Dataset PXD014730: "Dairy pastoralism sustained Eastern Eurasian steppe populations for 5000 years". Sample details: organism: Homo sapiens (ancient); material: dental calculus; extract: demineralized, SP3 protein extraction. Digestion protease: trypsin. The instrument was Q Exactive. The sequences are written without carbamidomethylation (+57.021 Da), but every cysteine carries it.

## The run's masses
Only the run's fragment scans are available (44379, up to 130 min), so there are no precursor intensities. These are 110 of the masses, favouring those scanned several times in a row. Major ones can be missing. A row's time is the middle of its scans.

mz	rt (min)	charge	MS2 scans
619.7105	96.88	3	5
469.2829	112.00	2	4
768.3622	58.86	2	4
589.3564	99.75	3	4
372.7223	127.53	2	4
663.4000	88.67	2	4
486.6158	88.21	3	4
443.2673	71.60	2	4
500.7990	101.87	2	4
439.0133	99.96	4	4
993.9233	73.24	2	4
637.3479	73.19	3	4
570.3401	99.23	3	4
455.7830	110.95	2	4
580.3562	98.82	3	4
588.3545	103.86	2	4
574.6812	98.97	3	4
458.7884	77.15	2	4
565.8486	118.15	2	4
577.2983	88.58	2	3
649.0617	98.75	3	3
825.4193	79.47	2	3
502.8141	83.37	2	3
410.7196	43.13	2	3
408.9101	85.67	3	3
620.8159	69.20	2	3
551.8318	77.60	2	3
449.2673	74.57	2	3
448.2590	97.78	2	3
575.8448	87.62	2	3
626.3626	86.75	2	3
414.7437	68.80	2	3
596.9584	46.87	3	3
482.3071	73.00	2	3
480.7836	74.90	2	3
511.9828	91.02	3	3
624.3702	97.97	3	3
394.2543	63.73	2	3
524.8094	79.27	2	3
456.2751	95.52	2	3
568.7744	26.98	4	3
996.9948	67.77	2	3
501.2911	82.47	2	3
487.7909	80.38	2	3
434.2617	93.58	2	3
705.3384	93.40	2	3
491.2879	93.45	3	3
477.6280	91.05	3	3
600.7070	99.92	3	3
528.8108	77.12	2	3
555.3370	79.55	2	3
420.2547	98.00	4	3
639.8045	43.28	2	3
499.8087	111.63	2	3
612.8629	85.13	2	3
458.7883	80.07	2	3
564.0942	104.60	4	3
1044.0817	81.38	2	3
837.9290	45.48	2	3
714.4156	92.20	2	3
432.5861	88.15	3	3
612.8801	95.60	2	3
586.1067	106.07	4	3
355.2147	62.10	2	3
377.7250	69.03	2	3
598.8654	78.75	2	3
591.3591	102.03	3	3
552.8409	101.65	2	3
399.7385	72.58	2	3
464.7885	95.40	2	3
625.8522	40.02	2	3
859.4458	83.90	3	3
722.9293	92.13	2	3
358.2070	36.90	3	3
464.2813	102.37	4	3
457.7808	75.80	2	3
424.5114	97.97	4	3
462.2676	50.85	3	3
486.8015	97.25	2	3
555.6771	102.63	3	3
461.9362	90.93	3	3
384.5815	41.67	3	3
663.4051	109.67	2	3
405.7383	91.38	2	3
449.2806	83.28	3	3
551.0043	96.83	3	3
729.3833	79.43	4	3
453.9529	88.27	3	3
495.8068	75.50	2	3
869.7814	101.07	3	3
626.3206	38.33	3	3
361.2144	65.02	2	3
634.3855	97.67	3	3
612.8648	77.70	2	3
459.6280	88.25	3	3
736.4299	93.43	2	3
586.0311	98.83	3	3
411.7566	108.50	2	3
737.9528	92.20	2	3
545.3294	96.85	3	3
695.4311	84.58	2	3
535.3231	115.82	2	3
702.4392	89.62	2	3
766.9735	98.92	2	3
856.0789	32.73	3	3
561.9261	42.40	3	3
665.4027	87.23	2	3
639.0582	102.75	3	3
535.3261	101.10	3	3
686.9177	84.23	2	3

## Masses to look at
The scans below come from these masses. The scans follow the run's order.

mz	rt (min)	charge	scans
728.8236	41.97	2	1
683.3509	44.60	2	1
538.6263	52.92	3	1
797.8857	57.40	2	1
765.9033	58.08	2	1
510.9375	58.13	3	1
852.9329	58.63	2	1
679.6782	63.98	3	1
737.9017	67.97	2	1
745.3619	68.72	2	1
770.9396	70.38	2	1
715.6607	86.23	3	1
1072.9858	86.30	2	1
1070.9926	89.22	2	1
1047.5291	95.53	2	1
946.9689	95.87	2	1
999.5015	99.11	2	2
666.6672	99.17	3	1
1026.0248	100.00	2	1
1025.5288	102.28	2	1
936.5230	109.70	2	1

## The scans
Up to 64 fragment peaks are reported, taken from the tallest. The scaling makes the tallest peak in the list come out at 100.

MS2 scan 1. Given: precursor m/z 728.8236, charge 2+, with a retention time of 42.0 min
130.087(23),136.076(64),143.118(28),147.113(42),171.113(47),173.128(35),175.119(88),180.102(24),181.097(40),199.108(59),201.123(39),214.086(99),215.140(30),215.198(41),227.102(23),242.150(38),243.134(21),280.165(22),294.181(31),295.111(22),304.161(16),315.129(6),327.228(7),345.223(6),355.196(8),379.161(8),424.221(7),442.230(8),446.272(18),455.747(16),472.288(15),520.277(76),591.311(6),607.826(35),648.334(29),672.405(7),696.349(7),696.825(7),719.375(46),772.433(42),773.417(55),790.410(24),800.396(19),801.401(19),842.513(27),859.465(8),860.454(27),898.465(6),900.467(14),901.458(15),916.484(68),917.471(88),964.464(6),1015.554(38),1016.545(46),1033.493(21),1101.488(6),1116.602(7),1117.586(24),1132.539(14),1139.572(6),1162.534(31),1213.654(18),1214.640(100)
Ions assigned: no assignments
Best candidate: unidentified

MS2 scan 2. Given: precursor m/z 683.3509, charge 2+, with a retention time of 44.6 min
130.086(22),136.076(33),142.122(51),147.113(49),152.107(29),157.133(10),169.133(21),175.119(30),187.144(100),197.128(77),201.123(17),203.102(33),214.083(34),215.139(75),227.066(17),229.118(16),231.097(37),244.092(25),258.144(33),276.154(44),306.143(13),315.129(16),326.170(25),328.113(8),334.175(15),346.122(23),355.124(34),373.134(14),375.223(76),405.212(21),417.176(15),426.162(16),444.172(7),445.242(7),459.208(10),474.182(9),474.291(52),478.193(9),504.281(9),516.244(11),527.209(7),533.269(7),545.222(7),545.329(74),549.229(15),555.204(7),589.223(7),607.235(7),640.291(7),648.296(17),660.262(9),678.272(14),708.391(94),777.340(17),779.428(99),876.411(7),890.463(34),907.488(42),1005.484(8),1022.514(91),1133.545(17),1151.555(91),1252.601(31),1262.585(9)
Ions assigned: 147.11 -> y1 +K, 276.15 -> y2 +E, 375.22 -> y3 +V, 474.29 -> y4 +V, 545.33 -> y5 +A, 708.39 -> y6 +Y, 779.43 -> y7 +A, 907.49 -> y8 +Q, 1022.51 -> y9 +D, 1151.56 -> y10 +E, 1252.60 -> y11 +T, 215.14 -> b2 +LT, 459.21 -> b4 +ED, 130.09 -> y1-NH3, 258.14 -> y2-H2O, 890.46 -> y8-NH3, 445.24 -> y8-H2O 2+, 1005.48 -> y9-NH3, 1133.55 -> y10-H2O, 197.13 -> b2-H2O, 326.17 -> b3-H2O, 640.29 -> b6-H2O, 187.14 -> a2, 201.12 -> int. VE-CO, 203.10 -> int. TE-CO, 229.12 -> int. VE, 231.10 -> int. TE, 244.09 -> int. DQ, 306.14 -> int. AYA, 315.13 -> int. DQA, 328.11 -> int. TED-H2O, 334.18 -> int. YAV, 346.12 -> int. TED, 355.12 -> int. EDQ-H2O, 373.13 -> int. EDQ, 405.21 -> int. AYAV, 444.17 -> int. EDQA, 474.18 -> int. TEDQ, 478.19 -> int. DQAY, 136.08 -> imm. Y
Best candidate: LTEDQAYAVVEK, probability 0.99

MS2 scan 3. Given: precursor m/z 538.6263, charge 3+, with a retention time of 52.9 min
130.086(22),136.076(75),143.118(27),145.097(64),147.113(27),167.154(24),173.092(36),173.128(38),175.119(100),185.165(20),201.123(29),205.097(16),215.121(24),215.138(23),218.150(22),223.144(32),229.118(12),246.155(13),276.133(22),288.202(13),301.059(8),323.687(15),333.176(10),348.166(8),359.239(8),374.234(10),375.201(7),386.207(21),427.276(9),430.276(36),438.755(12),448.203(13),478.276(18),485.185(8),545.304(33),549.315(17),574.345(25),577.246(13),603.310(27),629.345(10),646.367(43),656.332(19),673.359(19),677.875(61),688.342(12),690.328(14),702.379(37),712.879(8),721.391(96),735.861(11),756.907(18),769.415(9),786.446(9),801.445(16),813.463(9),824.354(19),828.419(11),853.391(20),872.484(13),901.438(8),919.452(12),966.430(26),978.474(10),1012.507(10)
Ions assigned: 175.12 -> y1 +R, 246.16 -> y2 +A, 359.24 -> y3 +L, 430.28 -> y4 +A, 545.30 -> y5 +D, 673.36 -> y6 +Q, 786.45 -> y7 +L, 629.35 -> y11 2+, 677.88 -> y12 2+ +P, 721.39 -> y13 2+ +S, 756.91 -> y14 2+ +A, 173.09 -> b2 +TA, 828.42 -> b8, 656.33 -> y6-NH3, 769.42 -> y7-NH3, 712.88 -> y13-NH3 2+, 145.10 -> a2
Best candidate: TASPTRDVLQDALAR, probability 0.99

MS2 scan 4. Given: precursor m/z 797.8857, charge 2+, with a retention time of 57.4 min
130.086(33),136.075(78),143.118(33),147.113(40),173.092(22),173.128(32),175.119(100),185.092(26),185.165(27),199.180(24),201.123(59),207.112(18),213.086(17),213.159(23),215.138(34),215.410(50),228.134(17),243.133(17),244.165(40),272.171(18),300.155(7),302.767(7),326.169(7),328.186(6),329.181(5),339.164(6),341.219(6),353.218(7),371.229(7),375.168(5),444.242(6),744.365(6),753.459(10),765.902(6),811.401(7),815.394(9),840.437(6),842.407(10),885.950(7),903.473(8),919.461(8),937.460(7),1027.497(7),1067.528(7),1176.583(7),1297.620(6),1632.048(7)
Ions assigned: no assignments
Best candidate: unknown

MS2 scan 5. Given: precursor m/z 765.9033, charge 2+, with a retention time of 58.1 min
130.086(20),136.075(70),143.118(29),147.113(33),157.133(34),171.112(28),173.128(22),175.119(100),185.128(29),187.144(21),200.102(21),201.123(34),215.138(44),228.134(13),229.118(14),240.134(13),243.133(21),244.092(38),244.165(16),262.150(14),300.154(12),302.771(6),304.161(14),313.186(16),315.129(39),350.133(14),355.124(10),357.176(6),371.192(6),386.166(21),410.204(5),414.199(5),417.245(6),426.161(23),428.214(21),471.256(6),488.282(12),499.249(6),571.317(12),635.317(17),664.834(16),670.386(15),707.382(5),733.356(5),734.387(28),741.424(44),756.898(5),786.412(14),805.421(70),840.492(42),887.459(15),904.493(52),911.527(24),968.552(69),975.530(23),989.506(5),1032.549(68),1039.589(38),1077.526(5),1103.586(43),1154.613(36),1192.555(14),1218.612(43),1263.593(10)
Ions assigned: 175.12 -> y1 +R, 304.16 -> y2 +E, 417.25 -> y3 +L, 488.28 -> y4 +A, 635.32 -> y5 +M(+15.99), 734.39 -> y6 +V, 805.42 -> y7 +A, 904.49 -> y8 +V, 975.53 -> y9 +A, 1032.55 -> y10 +G, 1103.59 -> y11 +A, 1218.61 -> y12 +D, 185.13 -> b2 +IA, 313.19 -> b3 +Q, 428.21 -> b4 +D, 499.25 -> b5 +A, 471.26 -> y4-NH3, 571.32 -> y5-CH4SO, 670.39 -> y6-CH4SO, 741.42 -> y7-CH4SO, 840.49 -> y8-CH4SO, 887.46 -> y8-NH3, 911.53 -> y9-CH4SO, 968.55 -> y10-CH4SO, 1039.59 -> y11-CH4SO, 1154.61 -> y12-CH4SO, 664.83 -> y13-H2O 2+, 410.20 -> b4-H2O, 157.13 -> a2, 756.90 -> prec-H2O 2+, 143.12 -> int. AV-CO, 171.11 -> int. AV, 200.10 -> int. AQ, 215.14 -> int. LE-CO, 228.13 -> int. GAV, 243.13 -> int. LE, 244.09 -> int. QD, 315.13 -> int. AQD, 386.17 -> int. AQDA
Best candidate: IAQDAGAVAVM(+15.99)ALER, probability 0.99

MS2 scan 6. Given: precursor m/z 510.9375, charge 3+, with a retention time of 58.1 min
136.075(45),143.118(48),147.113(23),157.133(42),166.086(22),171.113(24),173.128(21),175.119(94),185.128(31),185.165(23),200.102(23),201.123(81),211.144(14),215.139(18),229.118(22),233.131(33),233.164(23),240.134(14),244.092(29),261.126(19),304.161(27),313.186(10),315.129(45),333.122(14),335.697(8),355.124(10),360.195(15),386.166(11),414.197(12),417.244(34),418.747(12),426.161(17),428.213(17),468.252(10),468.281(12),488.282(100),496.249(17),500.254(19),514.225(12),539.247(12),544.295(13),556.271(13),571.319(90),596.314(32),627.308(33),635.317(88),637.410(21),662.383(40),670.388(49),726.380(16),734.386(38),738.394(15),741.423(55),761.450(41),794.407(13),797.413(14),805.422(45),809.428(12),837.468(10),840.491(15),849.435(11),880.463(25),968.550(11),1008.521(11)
The same neutral mass as scan 5, at another charge and at about the same time. Shared peaks include that scan's b4, y1, y2, y3, y4, y5, y6 and y7.
Ions assigned: 175.12 -> y1 +R, 304.16 -> y2 +E, 417.24 -> y3 +L, 488.28 -> y4 +A, 635.32 -> y5 +M(+15.99), 734.39 -> y6 +V, 805.42 -> y7 +A, 185.13 -> b2 +IA, 313.19 -> b3 +Q, 428.21 -> b4 +D, 556.27 -> b6 +AG, 627.31 -> b7 +A, 726.38 -> b8 +V, 797.41 -> b9 +A, 571.32 -> y5-CH4SO, 670.39 -> y6-CH4SO, 741.42 -> y7-CH4SO, 840.49 -> y8-CH4SO, 968.55 -> y10-CH4SO, 539.25 -> b6-NH3, 157.13 -> a2, 200.10 -> int. AGA, 244.09 -> int. DAG, 315.13 -> int. AQD, 386.17 -> int. AQDA
Best candidate: IAQDAGAVAVM(+15.99)ALER, probability 0.99

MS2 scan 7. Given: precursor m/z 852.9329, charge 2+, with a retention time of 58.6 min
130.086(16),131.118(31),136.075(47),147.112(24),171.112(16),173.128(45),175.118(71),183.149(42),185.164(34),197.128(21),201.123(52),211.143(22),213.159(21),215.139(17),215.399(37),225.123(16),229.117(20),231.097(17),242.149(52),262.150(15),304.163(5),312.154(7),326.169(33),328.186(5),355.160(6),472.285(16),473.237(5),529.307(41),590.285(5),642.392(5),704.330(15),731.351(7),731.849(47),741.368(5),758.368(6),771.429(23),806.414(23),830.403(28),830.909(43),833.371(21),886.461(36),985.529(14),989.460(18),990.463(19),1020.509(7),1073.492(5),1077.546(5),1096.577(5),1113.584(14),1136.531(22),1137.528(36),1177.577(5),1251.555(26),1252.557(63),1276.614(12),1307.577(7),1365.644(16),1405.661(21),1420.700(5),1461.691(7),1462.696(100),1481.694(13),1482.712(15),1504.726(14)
Ions assigned: 175.12 -> y1 +R, 472.29 -> y4 +PSL, 529.31 -> y5 +G, 642.39 -> y6 +I, 771.43 -> y7 +E, 886.46 -> y8 +D, 985.53 -> y9 +V, 1113.58 -> y10 +Q, 1276.61 -> y11 +M(+31.99), 1405.66 -> y12 +E, 1504.73 -> y13 +V, 201.12 -> b2 +TV, 173.13 -> a2, 328.19 -> int. VVE
Best candidate: TVVEM(+31.99)QVDEIGPSLR, probability 0.90

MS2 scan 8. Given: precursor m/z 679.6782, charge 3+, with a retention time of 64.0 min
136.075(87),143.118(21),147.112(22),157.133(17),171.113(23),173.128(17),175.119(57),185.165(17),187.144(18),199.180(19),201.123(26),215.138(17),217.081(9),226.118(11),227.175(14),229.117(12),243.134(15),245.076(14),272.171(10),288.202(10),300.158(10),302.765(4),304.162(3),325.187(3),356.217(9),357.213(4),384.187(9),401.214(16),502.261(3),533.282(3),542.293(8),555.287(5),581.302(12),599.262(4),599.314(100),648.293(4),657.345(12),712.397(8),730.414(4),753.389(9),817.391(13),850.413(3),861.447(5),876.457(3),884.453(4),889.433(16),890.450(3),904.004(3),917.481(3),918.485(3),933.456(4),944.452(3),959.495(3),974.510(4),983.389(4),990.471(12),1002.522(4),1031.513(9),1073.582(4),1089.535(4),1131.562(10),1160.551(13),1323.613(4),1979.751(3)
Ions assigned: 175.12 -> y1 +R, 304.16 -> y2 +E, 401.21 -> y3 +P, 502.26 -> y4 +T, 599.31 -> y5 +P, 300.16 -> y5 2+, 712.40 -> y6 +I, 1031.51 -> b9, 1160.55 -> b10 +E, 1323.61 -> b11 +Y, 384.19 -> y3-NH3, 581.30 -> y5-H2O, 143.12 -> int. AV-CO, 171.11 -> int. AV, 215.14 -> int. EL-CO, 217.08 -> int. DE-CO, 243.13 -> int. EL, 245.08 -> int. DE, 136.08 -> imm. Y
Best candidate: IKELM(+15.99)DAVDEYIPTPER selected as M+2, probability 0.98

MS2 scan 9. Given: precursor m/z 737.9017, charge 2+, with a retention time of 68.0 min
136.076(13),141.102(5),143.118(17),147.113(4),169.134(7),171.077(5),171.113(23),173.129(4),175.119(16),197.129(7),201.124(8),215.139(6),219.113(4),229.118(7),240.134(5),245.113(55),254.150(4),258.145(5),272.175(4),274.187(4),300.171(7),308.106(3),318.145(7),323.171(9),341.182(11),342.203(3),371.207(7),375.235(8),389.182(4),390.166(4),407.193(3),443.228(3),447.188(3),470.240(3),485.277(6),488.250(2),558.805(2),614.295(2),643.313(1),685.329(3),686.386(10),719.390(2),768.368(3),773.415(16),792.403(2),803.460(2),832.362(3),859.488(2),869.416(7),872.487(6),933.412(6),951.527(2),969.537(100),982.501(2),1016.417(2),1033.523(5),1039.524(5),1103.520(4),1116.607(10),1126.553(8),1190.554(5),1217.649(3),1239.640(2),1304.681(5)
Ions assigned: 175.12 -> y1 +R, 375.24 -> y3 +LS, 686.39 -> y6 +PVD, 773.42 -> y7 +S, 872.49 -> y8 +V, 969.54 -> y9 +P, 485.28 -> y9 2+, 1116.61 -> y10 +F, 558.81 -> y10 2+, 1217.65 -> y11 +T, 1304.68 -> y12 +S, 171.11 -> b2 +AV, 258.15 -> b3 +S, 951.53 -> y9-H2O, 240.13 -> b3-H2O, 341.18 -> b4-H2O, 488.25 -> b5-H2O, 143.12 -> a2, 169.13 -> int. PV-CO, 173.13 -> int. LS-CO, 197.13 -> int. PV, 201.12 -> int. LS, 229.12 -> int. DL
Best candidate: AVSTFPVSPVDLSR, probability 0.99

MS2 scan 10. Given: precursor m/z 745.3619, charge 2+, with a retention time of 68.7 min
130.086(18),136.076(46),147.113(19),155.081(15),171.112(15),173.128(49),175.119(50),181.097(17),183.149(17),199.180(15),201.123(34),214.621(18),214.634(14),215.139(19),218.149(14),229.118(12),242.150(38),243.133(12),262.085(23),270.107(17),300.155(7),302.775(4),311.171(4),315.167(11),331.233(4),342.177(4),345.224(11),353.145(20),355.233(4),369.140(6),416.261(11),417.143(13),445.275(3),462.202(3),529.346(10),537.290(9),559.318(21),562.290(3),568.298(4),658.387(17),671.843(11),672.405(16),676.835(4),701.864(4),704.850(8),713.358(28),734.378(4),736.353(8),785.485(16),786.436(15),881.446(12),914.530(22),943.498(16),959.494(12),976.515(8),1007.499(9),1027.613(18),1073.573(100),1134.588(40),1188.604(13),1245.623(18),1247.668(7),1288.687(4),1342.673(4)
Ions assigned: 175.12 -> y1 +R, 345.22 -> y3 +GL, 416.26 -> y4 +A, 529.35 -> y5 +L, 658.39 -> y6 +E, 976.52 -> y8 +W(+3.99)Q, 1073.57 -> y9 +P, 537.29 -> y9 2+, 1188.60 -> y10 +D, 1245.62 -> y11 +G, 1342.67 -> y12 +P, 671.84 -> y12 2+, 417.14 -> b4, 959.49 -> y8-NH3, 181.10 -> b2-CH4SO, 353.15 -> b4-CH4SO, 713.36 -> prec-CH4SO 2+, 736.35 -> prec-H2O 2+, 242.15 -> int. LAG, 270.11 -> int. PGD, 355.23 -> int. LAGL
Best candidate: M(+15.99)PGDPW(+3.99)QELAGLR, probability 0.90

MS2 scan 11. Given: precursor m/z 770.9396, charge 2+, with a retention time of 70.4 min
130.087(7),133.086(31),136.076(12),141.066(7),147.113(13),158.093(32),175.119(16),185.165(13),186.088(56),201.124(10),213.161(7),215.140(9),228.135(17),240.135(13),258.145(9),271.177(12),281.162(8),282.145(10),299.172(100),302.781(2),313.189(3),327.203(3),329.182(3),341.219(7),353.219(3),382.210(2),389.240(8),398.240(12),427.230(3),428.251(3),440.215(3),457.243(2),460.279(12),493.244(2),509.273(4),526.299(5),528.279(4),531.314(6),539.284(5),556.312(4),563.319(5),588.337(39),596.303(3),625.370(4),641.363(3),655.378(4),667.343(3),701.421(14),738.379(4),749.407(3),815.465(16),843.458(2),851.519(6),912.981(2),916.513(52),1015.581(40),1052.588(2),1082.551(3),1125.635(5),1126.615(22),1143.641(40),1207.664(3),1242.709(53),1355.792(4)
Ions assigned: 147.11 -> y1 +K, 389.24 -> y3 +LE, 460.28 -> y4 +A, 531.31 -> y5 +A, 588.34 -> y6 +G, 701.42 -> y7 +I, 815.47 -> y8 +N, 916.51 -> y9 +T, 1015.58 -> y10 +V, 1143.64 -> y11 +Q, 1242.71 -> y12 +V, 1355.79 -> y13 +I, 186.09 -> b2 +NA, 299.17 -> b3 +I, 398.24 -> b4 +V, 526.30 -> b5 +Q, 625.37 -> b6 +V, 130.09 -> y1-NH3, 258.15 -> y2-H2O, 1125.64 -> y11-H2O, 1126.62 -> y11-NH3, 563.32 -> y11-H2O 2+, 281.16 -> b3-H2O, 282.15 -> b3-NH3, 509.27 -> b5-NH3, 158.09 -> a2, 271.18 -> a3, 185.17 -> int. IV-CO, 201.12 -> int. VT, 213.16 -> int. IV, 228.14 -> int. VQ, 313.19 -> int. IGAA, 327.20 -> int. VQV, 329.18 -> int. QVT, 341.22 -> int. IVQ, 428.25 -> int. VQVT
Best candidate: NAIVQVTNIGAALEK, probability 0.99

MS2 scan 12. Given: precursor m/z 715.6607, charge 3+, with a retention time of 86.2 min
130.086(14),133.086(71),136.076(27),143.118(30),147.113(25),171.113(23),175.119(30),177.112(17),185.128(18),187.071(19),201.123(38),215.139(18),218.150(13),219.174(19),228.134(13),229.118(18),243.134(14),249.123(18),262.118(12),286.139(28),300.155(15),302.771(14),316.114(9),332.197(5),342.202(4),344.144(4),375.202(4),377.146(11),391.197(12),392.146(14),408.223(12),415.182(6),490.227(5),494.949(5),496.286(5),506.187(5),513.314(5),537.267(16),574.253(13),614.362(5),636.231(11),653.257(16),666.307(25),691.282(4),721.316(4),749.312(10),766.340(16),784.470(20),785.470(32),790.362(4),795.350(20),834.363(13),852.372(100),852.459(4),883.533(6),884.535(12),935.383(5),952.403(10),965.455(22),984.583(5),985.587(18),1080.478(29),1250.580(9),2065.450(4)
Ions assigned: 147.11 -> y1 +K, 218.15 -> y2 +A, 408.22 -> y3 +W(+3.99), 537.27 -> y4 +E, 666.31 -> y5 +E, 795.35 -> y6 +E, 852.37 -> y7 +G, 965.46 -> y8 +L, 1080.48 -> y9 +D, 1250.58 -> y11 +GL, 392.15 -> b3 +FED, 653.26 -> b5 +FN, 766.34 -> b6 +L, 952.40 -> b8 +EG, 130.09 -> y1-NH3, 201.12 -> y2-NH3, 391.20 -> y3-NH3, 834.36 -> y7-H2O, 636.23 -> b5-NH3, 749.31 -> b6-NH3, 935.38 -> b8-NH3, 249.12 -> a2, 143.12 -> int. GL-CO, 171.11 -> int. GL, 187.07 -> int. EG, 215.14 -> int. LE-CO, 228.13 -> int. NL, 229.12 -> int. LD, 243.13 -> int. LE, 262.12 -> int. FN, 286.14 -> int. GLD, 300.16 -> int. LEG, 316.11 -> int. GEE, 342.20 -> int. LDL, 375.20 -> int. FNL, 377.15 -> int. DFN, 415.18 -> int. EGLD, 490.23 -> int. DFNL, 506.19 -> int. EDFN
Best candidate: FEDFNLEGLDLGEEEW(+3.99)AK, probability 0.90

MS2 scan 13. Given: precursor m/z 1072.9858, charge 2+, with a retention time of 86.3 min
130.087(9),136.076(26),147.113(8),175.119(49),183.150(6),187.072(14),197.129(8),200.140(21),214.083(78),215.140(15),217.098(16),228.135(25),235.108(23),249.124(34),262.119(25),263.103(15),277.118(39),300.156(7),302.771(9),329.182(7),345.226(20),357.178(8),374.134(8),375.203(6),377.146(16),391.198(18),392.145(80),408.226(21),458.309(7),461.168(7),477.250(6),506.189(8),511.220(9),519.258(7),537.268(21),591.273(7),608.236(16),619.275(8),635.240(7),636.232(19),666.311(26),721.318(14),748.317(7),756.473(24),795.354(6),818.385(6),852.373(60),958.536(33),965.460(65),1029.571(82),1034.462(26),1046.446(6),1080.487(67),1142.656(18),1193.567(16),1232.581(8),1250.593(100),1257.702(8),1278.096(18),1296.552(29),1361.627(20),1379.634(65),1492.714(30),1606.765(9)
Same neutral mass as scan 12, in a different charge state and at about the same time. The peaks in common include scan 12's y3, y4, y5, y6, y7, y8, y9 and y11.
Ions assigned: 147.11 -> y1 +K, 408.23 -> y3 +W(+3.99)A, 537.27 -> y4 +E, 666.31 -> y5 +E, 795.35 -> y6 +E, 852.37 -> y7 +G, 965.46 -> y8 +L, 1080.49 -> y9 +D, 1193.57 -> y10 +L, 1250.59 -> y11 +G, 1379.63 -> y12 +E, 1492.71 -> y13 +L, 1606.77 -> y14 +N, 277.12 -> b2 +FE, 392.15 -> b3 +D, 130.09 -> y1-NH3, 200.14 -> y2-H2O, 391.20 -> y3-NH3, 519.26 -> y4-H2O, 1232.58 -> y11-H2O, 1361.63 -> y12-H2O, 374.13 -> b3-H2O, 636.23 -> b5-NH3, 249.12 -> a2, 187.07 -> int. EG, 228.14 -> int. NL, 235.11 -> int. DF-CO, 262.12 -> int. FN, 263.10 -> int. DF, 300.16 -> int. LEG, 357.18 -> int. NLE, 375.20 -> int. FNL, 377.15 -> int. DFN, 506.19 -> int. EDFN
Best candidate: FEDFNLEGLDLGEEEW(+3.99)AK, probability 0.90

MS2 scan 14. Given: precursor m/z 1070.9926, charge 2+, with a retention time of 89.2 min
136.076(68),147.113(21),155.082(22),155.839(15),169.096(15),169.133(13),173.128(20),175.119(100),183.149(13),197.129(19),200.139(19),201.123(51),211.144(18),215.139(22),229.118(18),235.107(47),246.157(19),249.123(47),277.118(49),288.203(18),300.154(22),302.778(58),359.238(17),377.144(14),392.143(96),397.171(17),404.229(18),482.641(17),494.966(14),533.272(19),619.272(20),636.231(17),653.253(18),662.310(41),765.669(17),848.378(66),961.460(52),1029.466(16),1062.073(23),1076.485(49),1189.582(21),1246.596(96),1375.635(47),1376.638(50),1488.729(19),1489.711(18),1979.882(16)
Compared with scan 13, this peptide measures about 3.99 Da lighter. Shared peaks include that scan's b2, b3 and y1. Shifted by that mass: that scan's y3 to 404.23, y4 to 533.27, y5 to 662.31, y7 to 848.38, y8 to 961.46.
Ions assigned: 147.11 -> y1 +K, 404.23 -> y3 +WA, 533.27 -> y4 +E, 662.31 -> y5 +E, 848.38 -> y7 +GE, 961.46 -> y8 +L, 1076.49 -> y9 +D, 1189.58 -> y10 +L, 1246.60 -> y11 +G, 1375.64 -> y12 +E, 1488.73 -> y13 +L, 277.12 -> b2 +FE, 392.14 -> b3 +D, 653.25 -> b5 +FN, 200.14 -> y2-H2O, 201.12 -> y2-NH3, 636.23 -> b5-NH3, 249.12 -> a2, 229.12 -> int. LD, 300.15 -> int. LEG, 377.14 -> int. DFN, 1376.64 -> y12 13C
Best candidate: FEDFNLEGLDLGEEEWAK, probability 0.99

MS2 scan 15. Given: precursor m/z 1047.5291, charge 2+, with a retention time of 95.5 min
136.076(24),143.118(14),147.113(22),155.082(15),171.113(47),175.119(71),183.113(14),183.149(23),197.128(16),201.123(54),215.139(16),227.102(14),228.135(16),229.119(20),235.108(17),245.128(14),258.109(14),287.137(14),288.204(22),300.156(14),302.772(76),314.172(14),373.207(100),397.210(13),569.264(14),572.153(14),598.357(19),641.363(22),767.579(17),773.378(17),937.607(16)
Ions assigned: no assignments
Best candidate: no peptide assigned

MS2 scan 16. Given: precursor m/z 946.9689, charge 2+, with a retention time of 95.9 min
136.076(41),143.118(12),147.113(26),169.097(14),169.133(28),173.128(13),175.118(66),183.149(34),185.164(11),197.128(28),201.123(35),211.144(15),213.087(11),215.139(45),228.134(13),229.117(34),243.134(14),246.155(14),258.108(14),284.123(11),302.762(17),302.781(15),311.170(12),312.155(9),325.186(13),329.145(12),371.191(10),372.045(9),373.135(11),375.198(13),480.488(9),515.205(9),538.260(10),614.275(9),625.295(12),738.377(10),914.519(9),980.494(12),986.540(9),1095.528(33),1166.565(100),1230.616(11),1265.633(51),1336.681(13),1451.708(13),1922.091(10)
Ions assigned: 175.12 -> y1 +R, 375.20 -> y3 +AE, 538.26 -> y4 +Y, 625.30 -> y5 +S, 738.38 -> y6 +L, 980.49 -> y8 +EL, 1095.53 -> y9 +D, 1166.57 -> y10 +A, 1265.63 -> y11 +V, 1336.68 -> y12 +A, 1451.71 -> y13 +D, 371.19 -> b4, 173.13 -> int. LS-CO, 201.12 -> int. LS, 215.14 -> int. EL-CO, 229.12 -> int. ID, 243.13 -> int. EL, 258.11 -> int. ADA, 373.14 -> int. DADA, 136.08 -> imm. Y
Best candidate: AAIDADAVADELLSYAER, probability 0.98

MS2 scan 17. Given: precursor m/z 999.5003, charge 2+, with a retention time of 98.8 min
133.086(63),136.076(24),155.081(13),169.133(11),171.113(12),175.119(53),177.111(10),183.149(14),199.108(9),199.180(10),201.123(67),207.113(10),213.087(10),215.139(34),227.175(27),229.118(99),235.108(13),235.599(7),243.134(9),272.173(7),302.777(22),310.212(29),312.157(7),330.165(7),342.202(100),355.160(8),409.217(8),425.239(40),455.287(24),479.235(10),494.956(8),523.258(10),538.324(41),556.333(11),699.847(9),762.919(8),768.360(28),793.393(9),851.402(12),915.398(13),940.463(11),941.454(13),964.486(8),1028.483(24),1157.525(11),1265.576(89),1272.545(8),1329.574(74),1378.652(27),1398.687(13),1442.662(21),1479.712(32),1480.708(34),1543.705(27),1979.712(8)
Ions assigned: 175.12 -> y1 +R, 409.22 -> y3 +SF, 523.26 -> y4 +N, 768.36 -> y7 +SSA, 915.40 -> y8 +M(+15.99), 1028.48 -> y9 +I, 1157.53 -> y10 +E, 1272.55 -> y11 +D, 1329.57 -> y12 +G, 1442.66 -> y13 +I, 1543.71 -> y14 +T, 229.12 -> b2 +DI, 342.20 -> b3 +L, 455.29 -> b4 +L, 556.33 -> b5 +T, 851.40 -> y8-CH4SO, 964.49 -> y9-CH4SO, 1265.58 -> y12-CH4SO, 1378.65 -> y13-CH4SO, 1479.71 -> y14-CH4SO, 538.32 -> b5-H2O, 201.12 -> a2, 171.11 -> int. IG, 199.18 -> int. IL-CO, 207.11 -> int. SF-CO, 215.14 -> int. LT, 227.18 -> int. IL, 235.11 -> int. SF, 243.13 -> int. EI, 1480.71 -> y14-CH4SO 13C
Best candidate: DILLTIGDEIM(+15.99)SSANSFR, probability 0.99

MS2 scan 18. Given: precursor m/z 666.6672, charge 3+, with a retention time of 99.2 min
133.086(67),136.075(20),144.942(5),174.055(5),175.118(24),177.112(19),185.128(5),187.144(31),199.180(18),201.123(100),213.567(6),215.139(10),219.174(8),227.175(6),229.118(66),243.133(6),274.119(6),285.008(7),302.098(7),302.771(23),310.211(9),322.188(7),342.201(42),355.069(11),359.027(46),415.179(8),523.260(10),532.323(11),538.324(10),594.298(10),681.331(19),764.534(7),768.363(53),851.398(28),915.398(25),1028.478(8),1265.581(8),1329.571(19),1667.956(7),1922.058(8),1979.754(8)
Same neutral mass as scan 17, at another charge and at about the same time. Shared peaks include that scan's b2, b3, y1, y4, y7, y8, y9 and y12.
Ions assigned: 175.12 -> y1 +R, 322.19 -> y2 +F, 523.26 -> y4 +NS, 594.30 -> y5 +A, 681.33 -> y6 +S, 768.36 -> y7 +S, 915.40 -> y8 +M(+15.99), 1028.48 -> y9 +I, 1329.57 -> y12 +GDE, 229.12 -> b2 +DI, 342.20 -> b3 +L, 851.40 -> y8-CH4SO, 1265.58 -> y12-CH4SO, 538.32 -> b5-H2O, 201.12 -> a2, 187.14 -> int. LT-CO, 199.18 -> int. IL-CO, 215.14 -> int. LT, 227.18 -> int. IL, 243.13 -> int. EI, 302.10 -> int. GDE, 415.18 -> int. IGDE
Best candidate: DILLTIGDEIM(+15.99)SSANSFR, probability 0.99

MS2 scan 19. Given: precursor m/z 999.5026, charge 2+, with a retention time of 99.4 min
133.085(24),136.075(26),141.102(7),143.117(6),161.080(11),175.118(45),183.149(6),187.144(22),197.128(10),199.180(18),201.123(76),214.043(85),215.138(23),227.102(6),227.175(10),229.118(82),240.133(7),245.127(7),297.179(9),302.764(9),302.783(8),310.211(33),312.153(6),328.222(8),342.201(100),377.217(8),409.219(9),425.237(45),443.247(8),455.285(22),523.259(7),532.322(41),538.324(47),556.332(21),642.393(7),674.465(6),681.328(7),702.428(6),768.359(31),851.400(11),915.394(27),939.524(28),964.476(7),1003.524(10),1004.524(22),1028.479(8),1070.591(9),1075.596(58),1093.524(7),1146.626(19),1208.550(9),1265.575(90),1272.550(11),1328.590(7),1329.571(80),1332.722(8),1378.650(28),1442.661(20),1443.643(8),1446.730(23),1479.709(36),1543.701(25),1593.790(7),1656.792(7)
The same precursor as scan 17. The peaks in common include that scan's y4, y7, y8, y9, y11, y12, y13 and y14.
Ions assigned: 175.12 -> y1 +R, 409.22 -> y3 +SF, 523.26 -> y4 +N, 681.33 -> y6 +SA, 768.36 -> y7 +S, 915.39 -> y8 +M(+15.99), 1028.48 -> y9 +I, 1272.55 -> y11 +DE, 1329.57 -> y12 +G, 1442.66 -> y13 +I, 1543.70 -> y14 +T, 1656.79 -> y15 +L, 229.12 -> b2 +DI, 342.20 -> b3 +L, 455.29 -> b4 +L, 556.33 -> b5 +T, 851.40 -> y8-CH4SO, 964.48 -> y9-CH4SO, 1093.52 -> y10-CH4SO, 1208.55 -> y11-CH4SO, 1265.58 -> y12-CH4SO, 1378.65 -> y13-CH4SO, 1479.71 -> y14-CH4SO, 538.32 -> b5-H2O, 201.12 -> a2, 187.14 -> int. LT-CO, 197.13 -> int. LT-H2O, 199.18 -> int. IL-CO, 215.14 -> int. LT, 227.18 -> int. IL, 310.21 -> int. LLT-H2O, 328.22 -> int. LLT
Best candidate: DILLTIGDEIM(+15.99)SSANSFR, probability 0.99

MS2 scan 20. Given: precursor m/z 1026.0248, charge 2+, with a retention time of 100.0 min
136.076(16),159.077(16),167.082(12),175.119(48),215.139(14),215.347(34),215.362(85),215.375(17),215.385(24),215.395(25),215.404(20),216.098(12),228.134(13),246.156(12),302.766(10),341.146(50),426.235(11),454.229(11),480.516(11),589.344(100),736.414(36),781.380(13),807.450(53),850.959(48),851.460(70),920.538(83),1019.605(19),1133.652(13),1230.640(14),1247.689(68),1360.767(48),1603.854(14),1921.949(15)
Ions assigned: 175.12 -> y1 +R, 589.34 -> y5, 736.41 -> y6 +F, 807.45 -> y7 +A, 920.54 -> y8 +L, 1019.61 -> y9 +V, 1133.65 -> y10 +N, 1247.69 -> y11 +N, 1360.77 -> y12 +I, 1603.85 -> y14 +N(+0.98)Q, 850.96 -> y15 2+ +P, 228.13 -> int. IN, 341.15 -> int. PN(+0.98)Q, 454.23 -> int. PN(+0.98)QI, 851.46 -> y15 2+ 13C
Best candidate: SDFPN(+0.98)QINNVLAFPGLFR selected as M+1, probability 0.75; SDFPNQ(+0.98)INNVLAFPGLFR selected as M+1, probability 0.10

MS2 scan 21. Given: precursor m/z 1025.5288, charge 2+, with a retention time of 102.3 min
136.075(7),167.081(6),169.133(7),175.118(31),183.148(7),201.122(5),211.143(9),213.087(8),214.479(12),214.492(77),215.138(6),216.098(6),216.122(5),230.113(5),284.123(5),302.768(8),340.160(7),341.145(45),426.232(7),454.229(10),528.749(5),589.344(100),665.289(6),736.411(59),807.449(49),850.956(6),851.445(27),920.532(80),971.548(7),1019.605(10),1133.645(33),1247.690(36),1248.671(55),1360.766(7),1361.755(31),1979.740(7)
Ions assigned: 175.12 -> y1 +R, 589.34 -> y5, 736.41 -> y6 +F, 807.45 -> y7 +A, 920.53 -> y8 +L, 1019.61 -> y9 +V, 1133.65 -> y10 +N, 1248.67 -> y11 +N(+0.98), 1361.76 -> y12 +I, 850.96 -> y15 2+ +PNQ, 340.16 -> int. PNQ
Best candidate: SDFPNQIN(+0.98)NVLAFPGLFR, probability 0.85; SDFPN(+0.98)QINNVLAFPGLFR, probability 0.05

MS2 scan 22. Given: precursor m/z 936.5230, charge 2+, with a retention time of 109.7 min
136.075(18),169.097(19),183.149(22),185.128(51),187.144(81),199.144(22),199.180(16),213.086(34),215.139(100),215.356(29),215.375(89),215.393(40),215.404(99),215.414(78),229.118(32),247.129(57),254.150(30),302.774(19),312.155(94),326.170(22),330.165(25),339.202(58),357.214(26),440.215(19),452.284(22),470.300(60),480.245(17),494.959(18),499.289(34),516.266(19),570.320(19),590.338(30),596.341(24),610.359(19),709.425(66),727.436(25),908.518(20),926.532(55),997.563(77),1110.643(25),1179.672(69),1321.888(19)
Ions assigned: 247.13 -> y2 +LD, 185.13 -> b2 +IA, 357.21 -> b4 +AT, 470.30 -> b5 +L, 727.44 -> b8 +TGV, 926.53 -> b10 +AQ, 997.56 -> b11 +A, 1110.64 -> b12 +I, 229.12 -> y2-H2O, 330.17 -> y3-H2O, 339.20 -> b4-H2O, 452.28 -> b5-H2O, 610.36 -> b7-H2O, 709.43 -> b8-H2O, 908.52 -> b10-H2O, 1179.67 -> b13-H2O, 187.14 -> int. TL-CO, 199.14 -> int. VV, 215.14 -> int. TL
Best candidate: IAATLTGVAQAISVVETLD, probability 0.90

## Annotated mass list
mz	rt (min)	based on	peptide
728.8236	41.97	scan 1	unknown
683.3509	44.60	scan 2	LTEDQAYAVVEK
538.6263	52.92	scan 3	TASPTRDVLQDALAR
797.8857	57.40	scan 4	unknown
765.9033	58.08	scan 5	IAQDAGAVAVM(+15.99)ALER
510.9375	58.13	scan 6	IAQDAGAVAVM(+15.99)ALER
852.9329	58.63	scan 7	TVVEM(+31.99)QVDEIGPSLR
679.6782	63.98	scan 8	IKELM(+15.99)DAVDEYIPTPER selected as M+2
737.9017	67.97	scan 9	AVSTFPVSPVDLSR
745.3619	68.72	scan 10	M(+15.99)PGDPW(+3.99)QELAGLR
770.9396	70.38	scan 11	NAIVQVTNIGAALEK
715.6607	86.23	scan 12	FEDFNLEGLDLGEEEW(+3.99)AK
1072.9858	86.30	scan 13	FEDFNLEGLDLGEEEW(+3.99)AK
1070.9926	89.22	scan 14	FEDFNLEGLDLGEEEWAK
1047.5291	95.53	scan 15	unknown
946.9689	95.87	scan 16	AAIDADAVADELLSYAER
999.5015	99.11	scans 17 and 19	DILLTIGDEIM(+15.99)SSANSFR
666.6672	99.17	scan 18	DILLTIGDEIM(+15.99)SSANSFR
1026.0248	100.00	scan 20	SDFPN(+0.98)QINNVLAFPGLFR selected as M+1 (uncertain)
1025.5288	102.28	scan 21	SDFPNQIN(+0.98)NVLAFPGLFR (site uncertain)
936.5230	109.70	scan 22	IAATLTGVAQAISVVETLD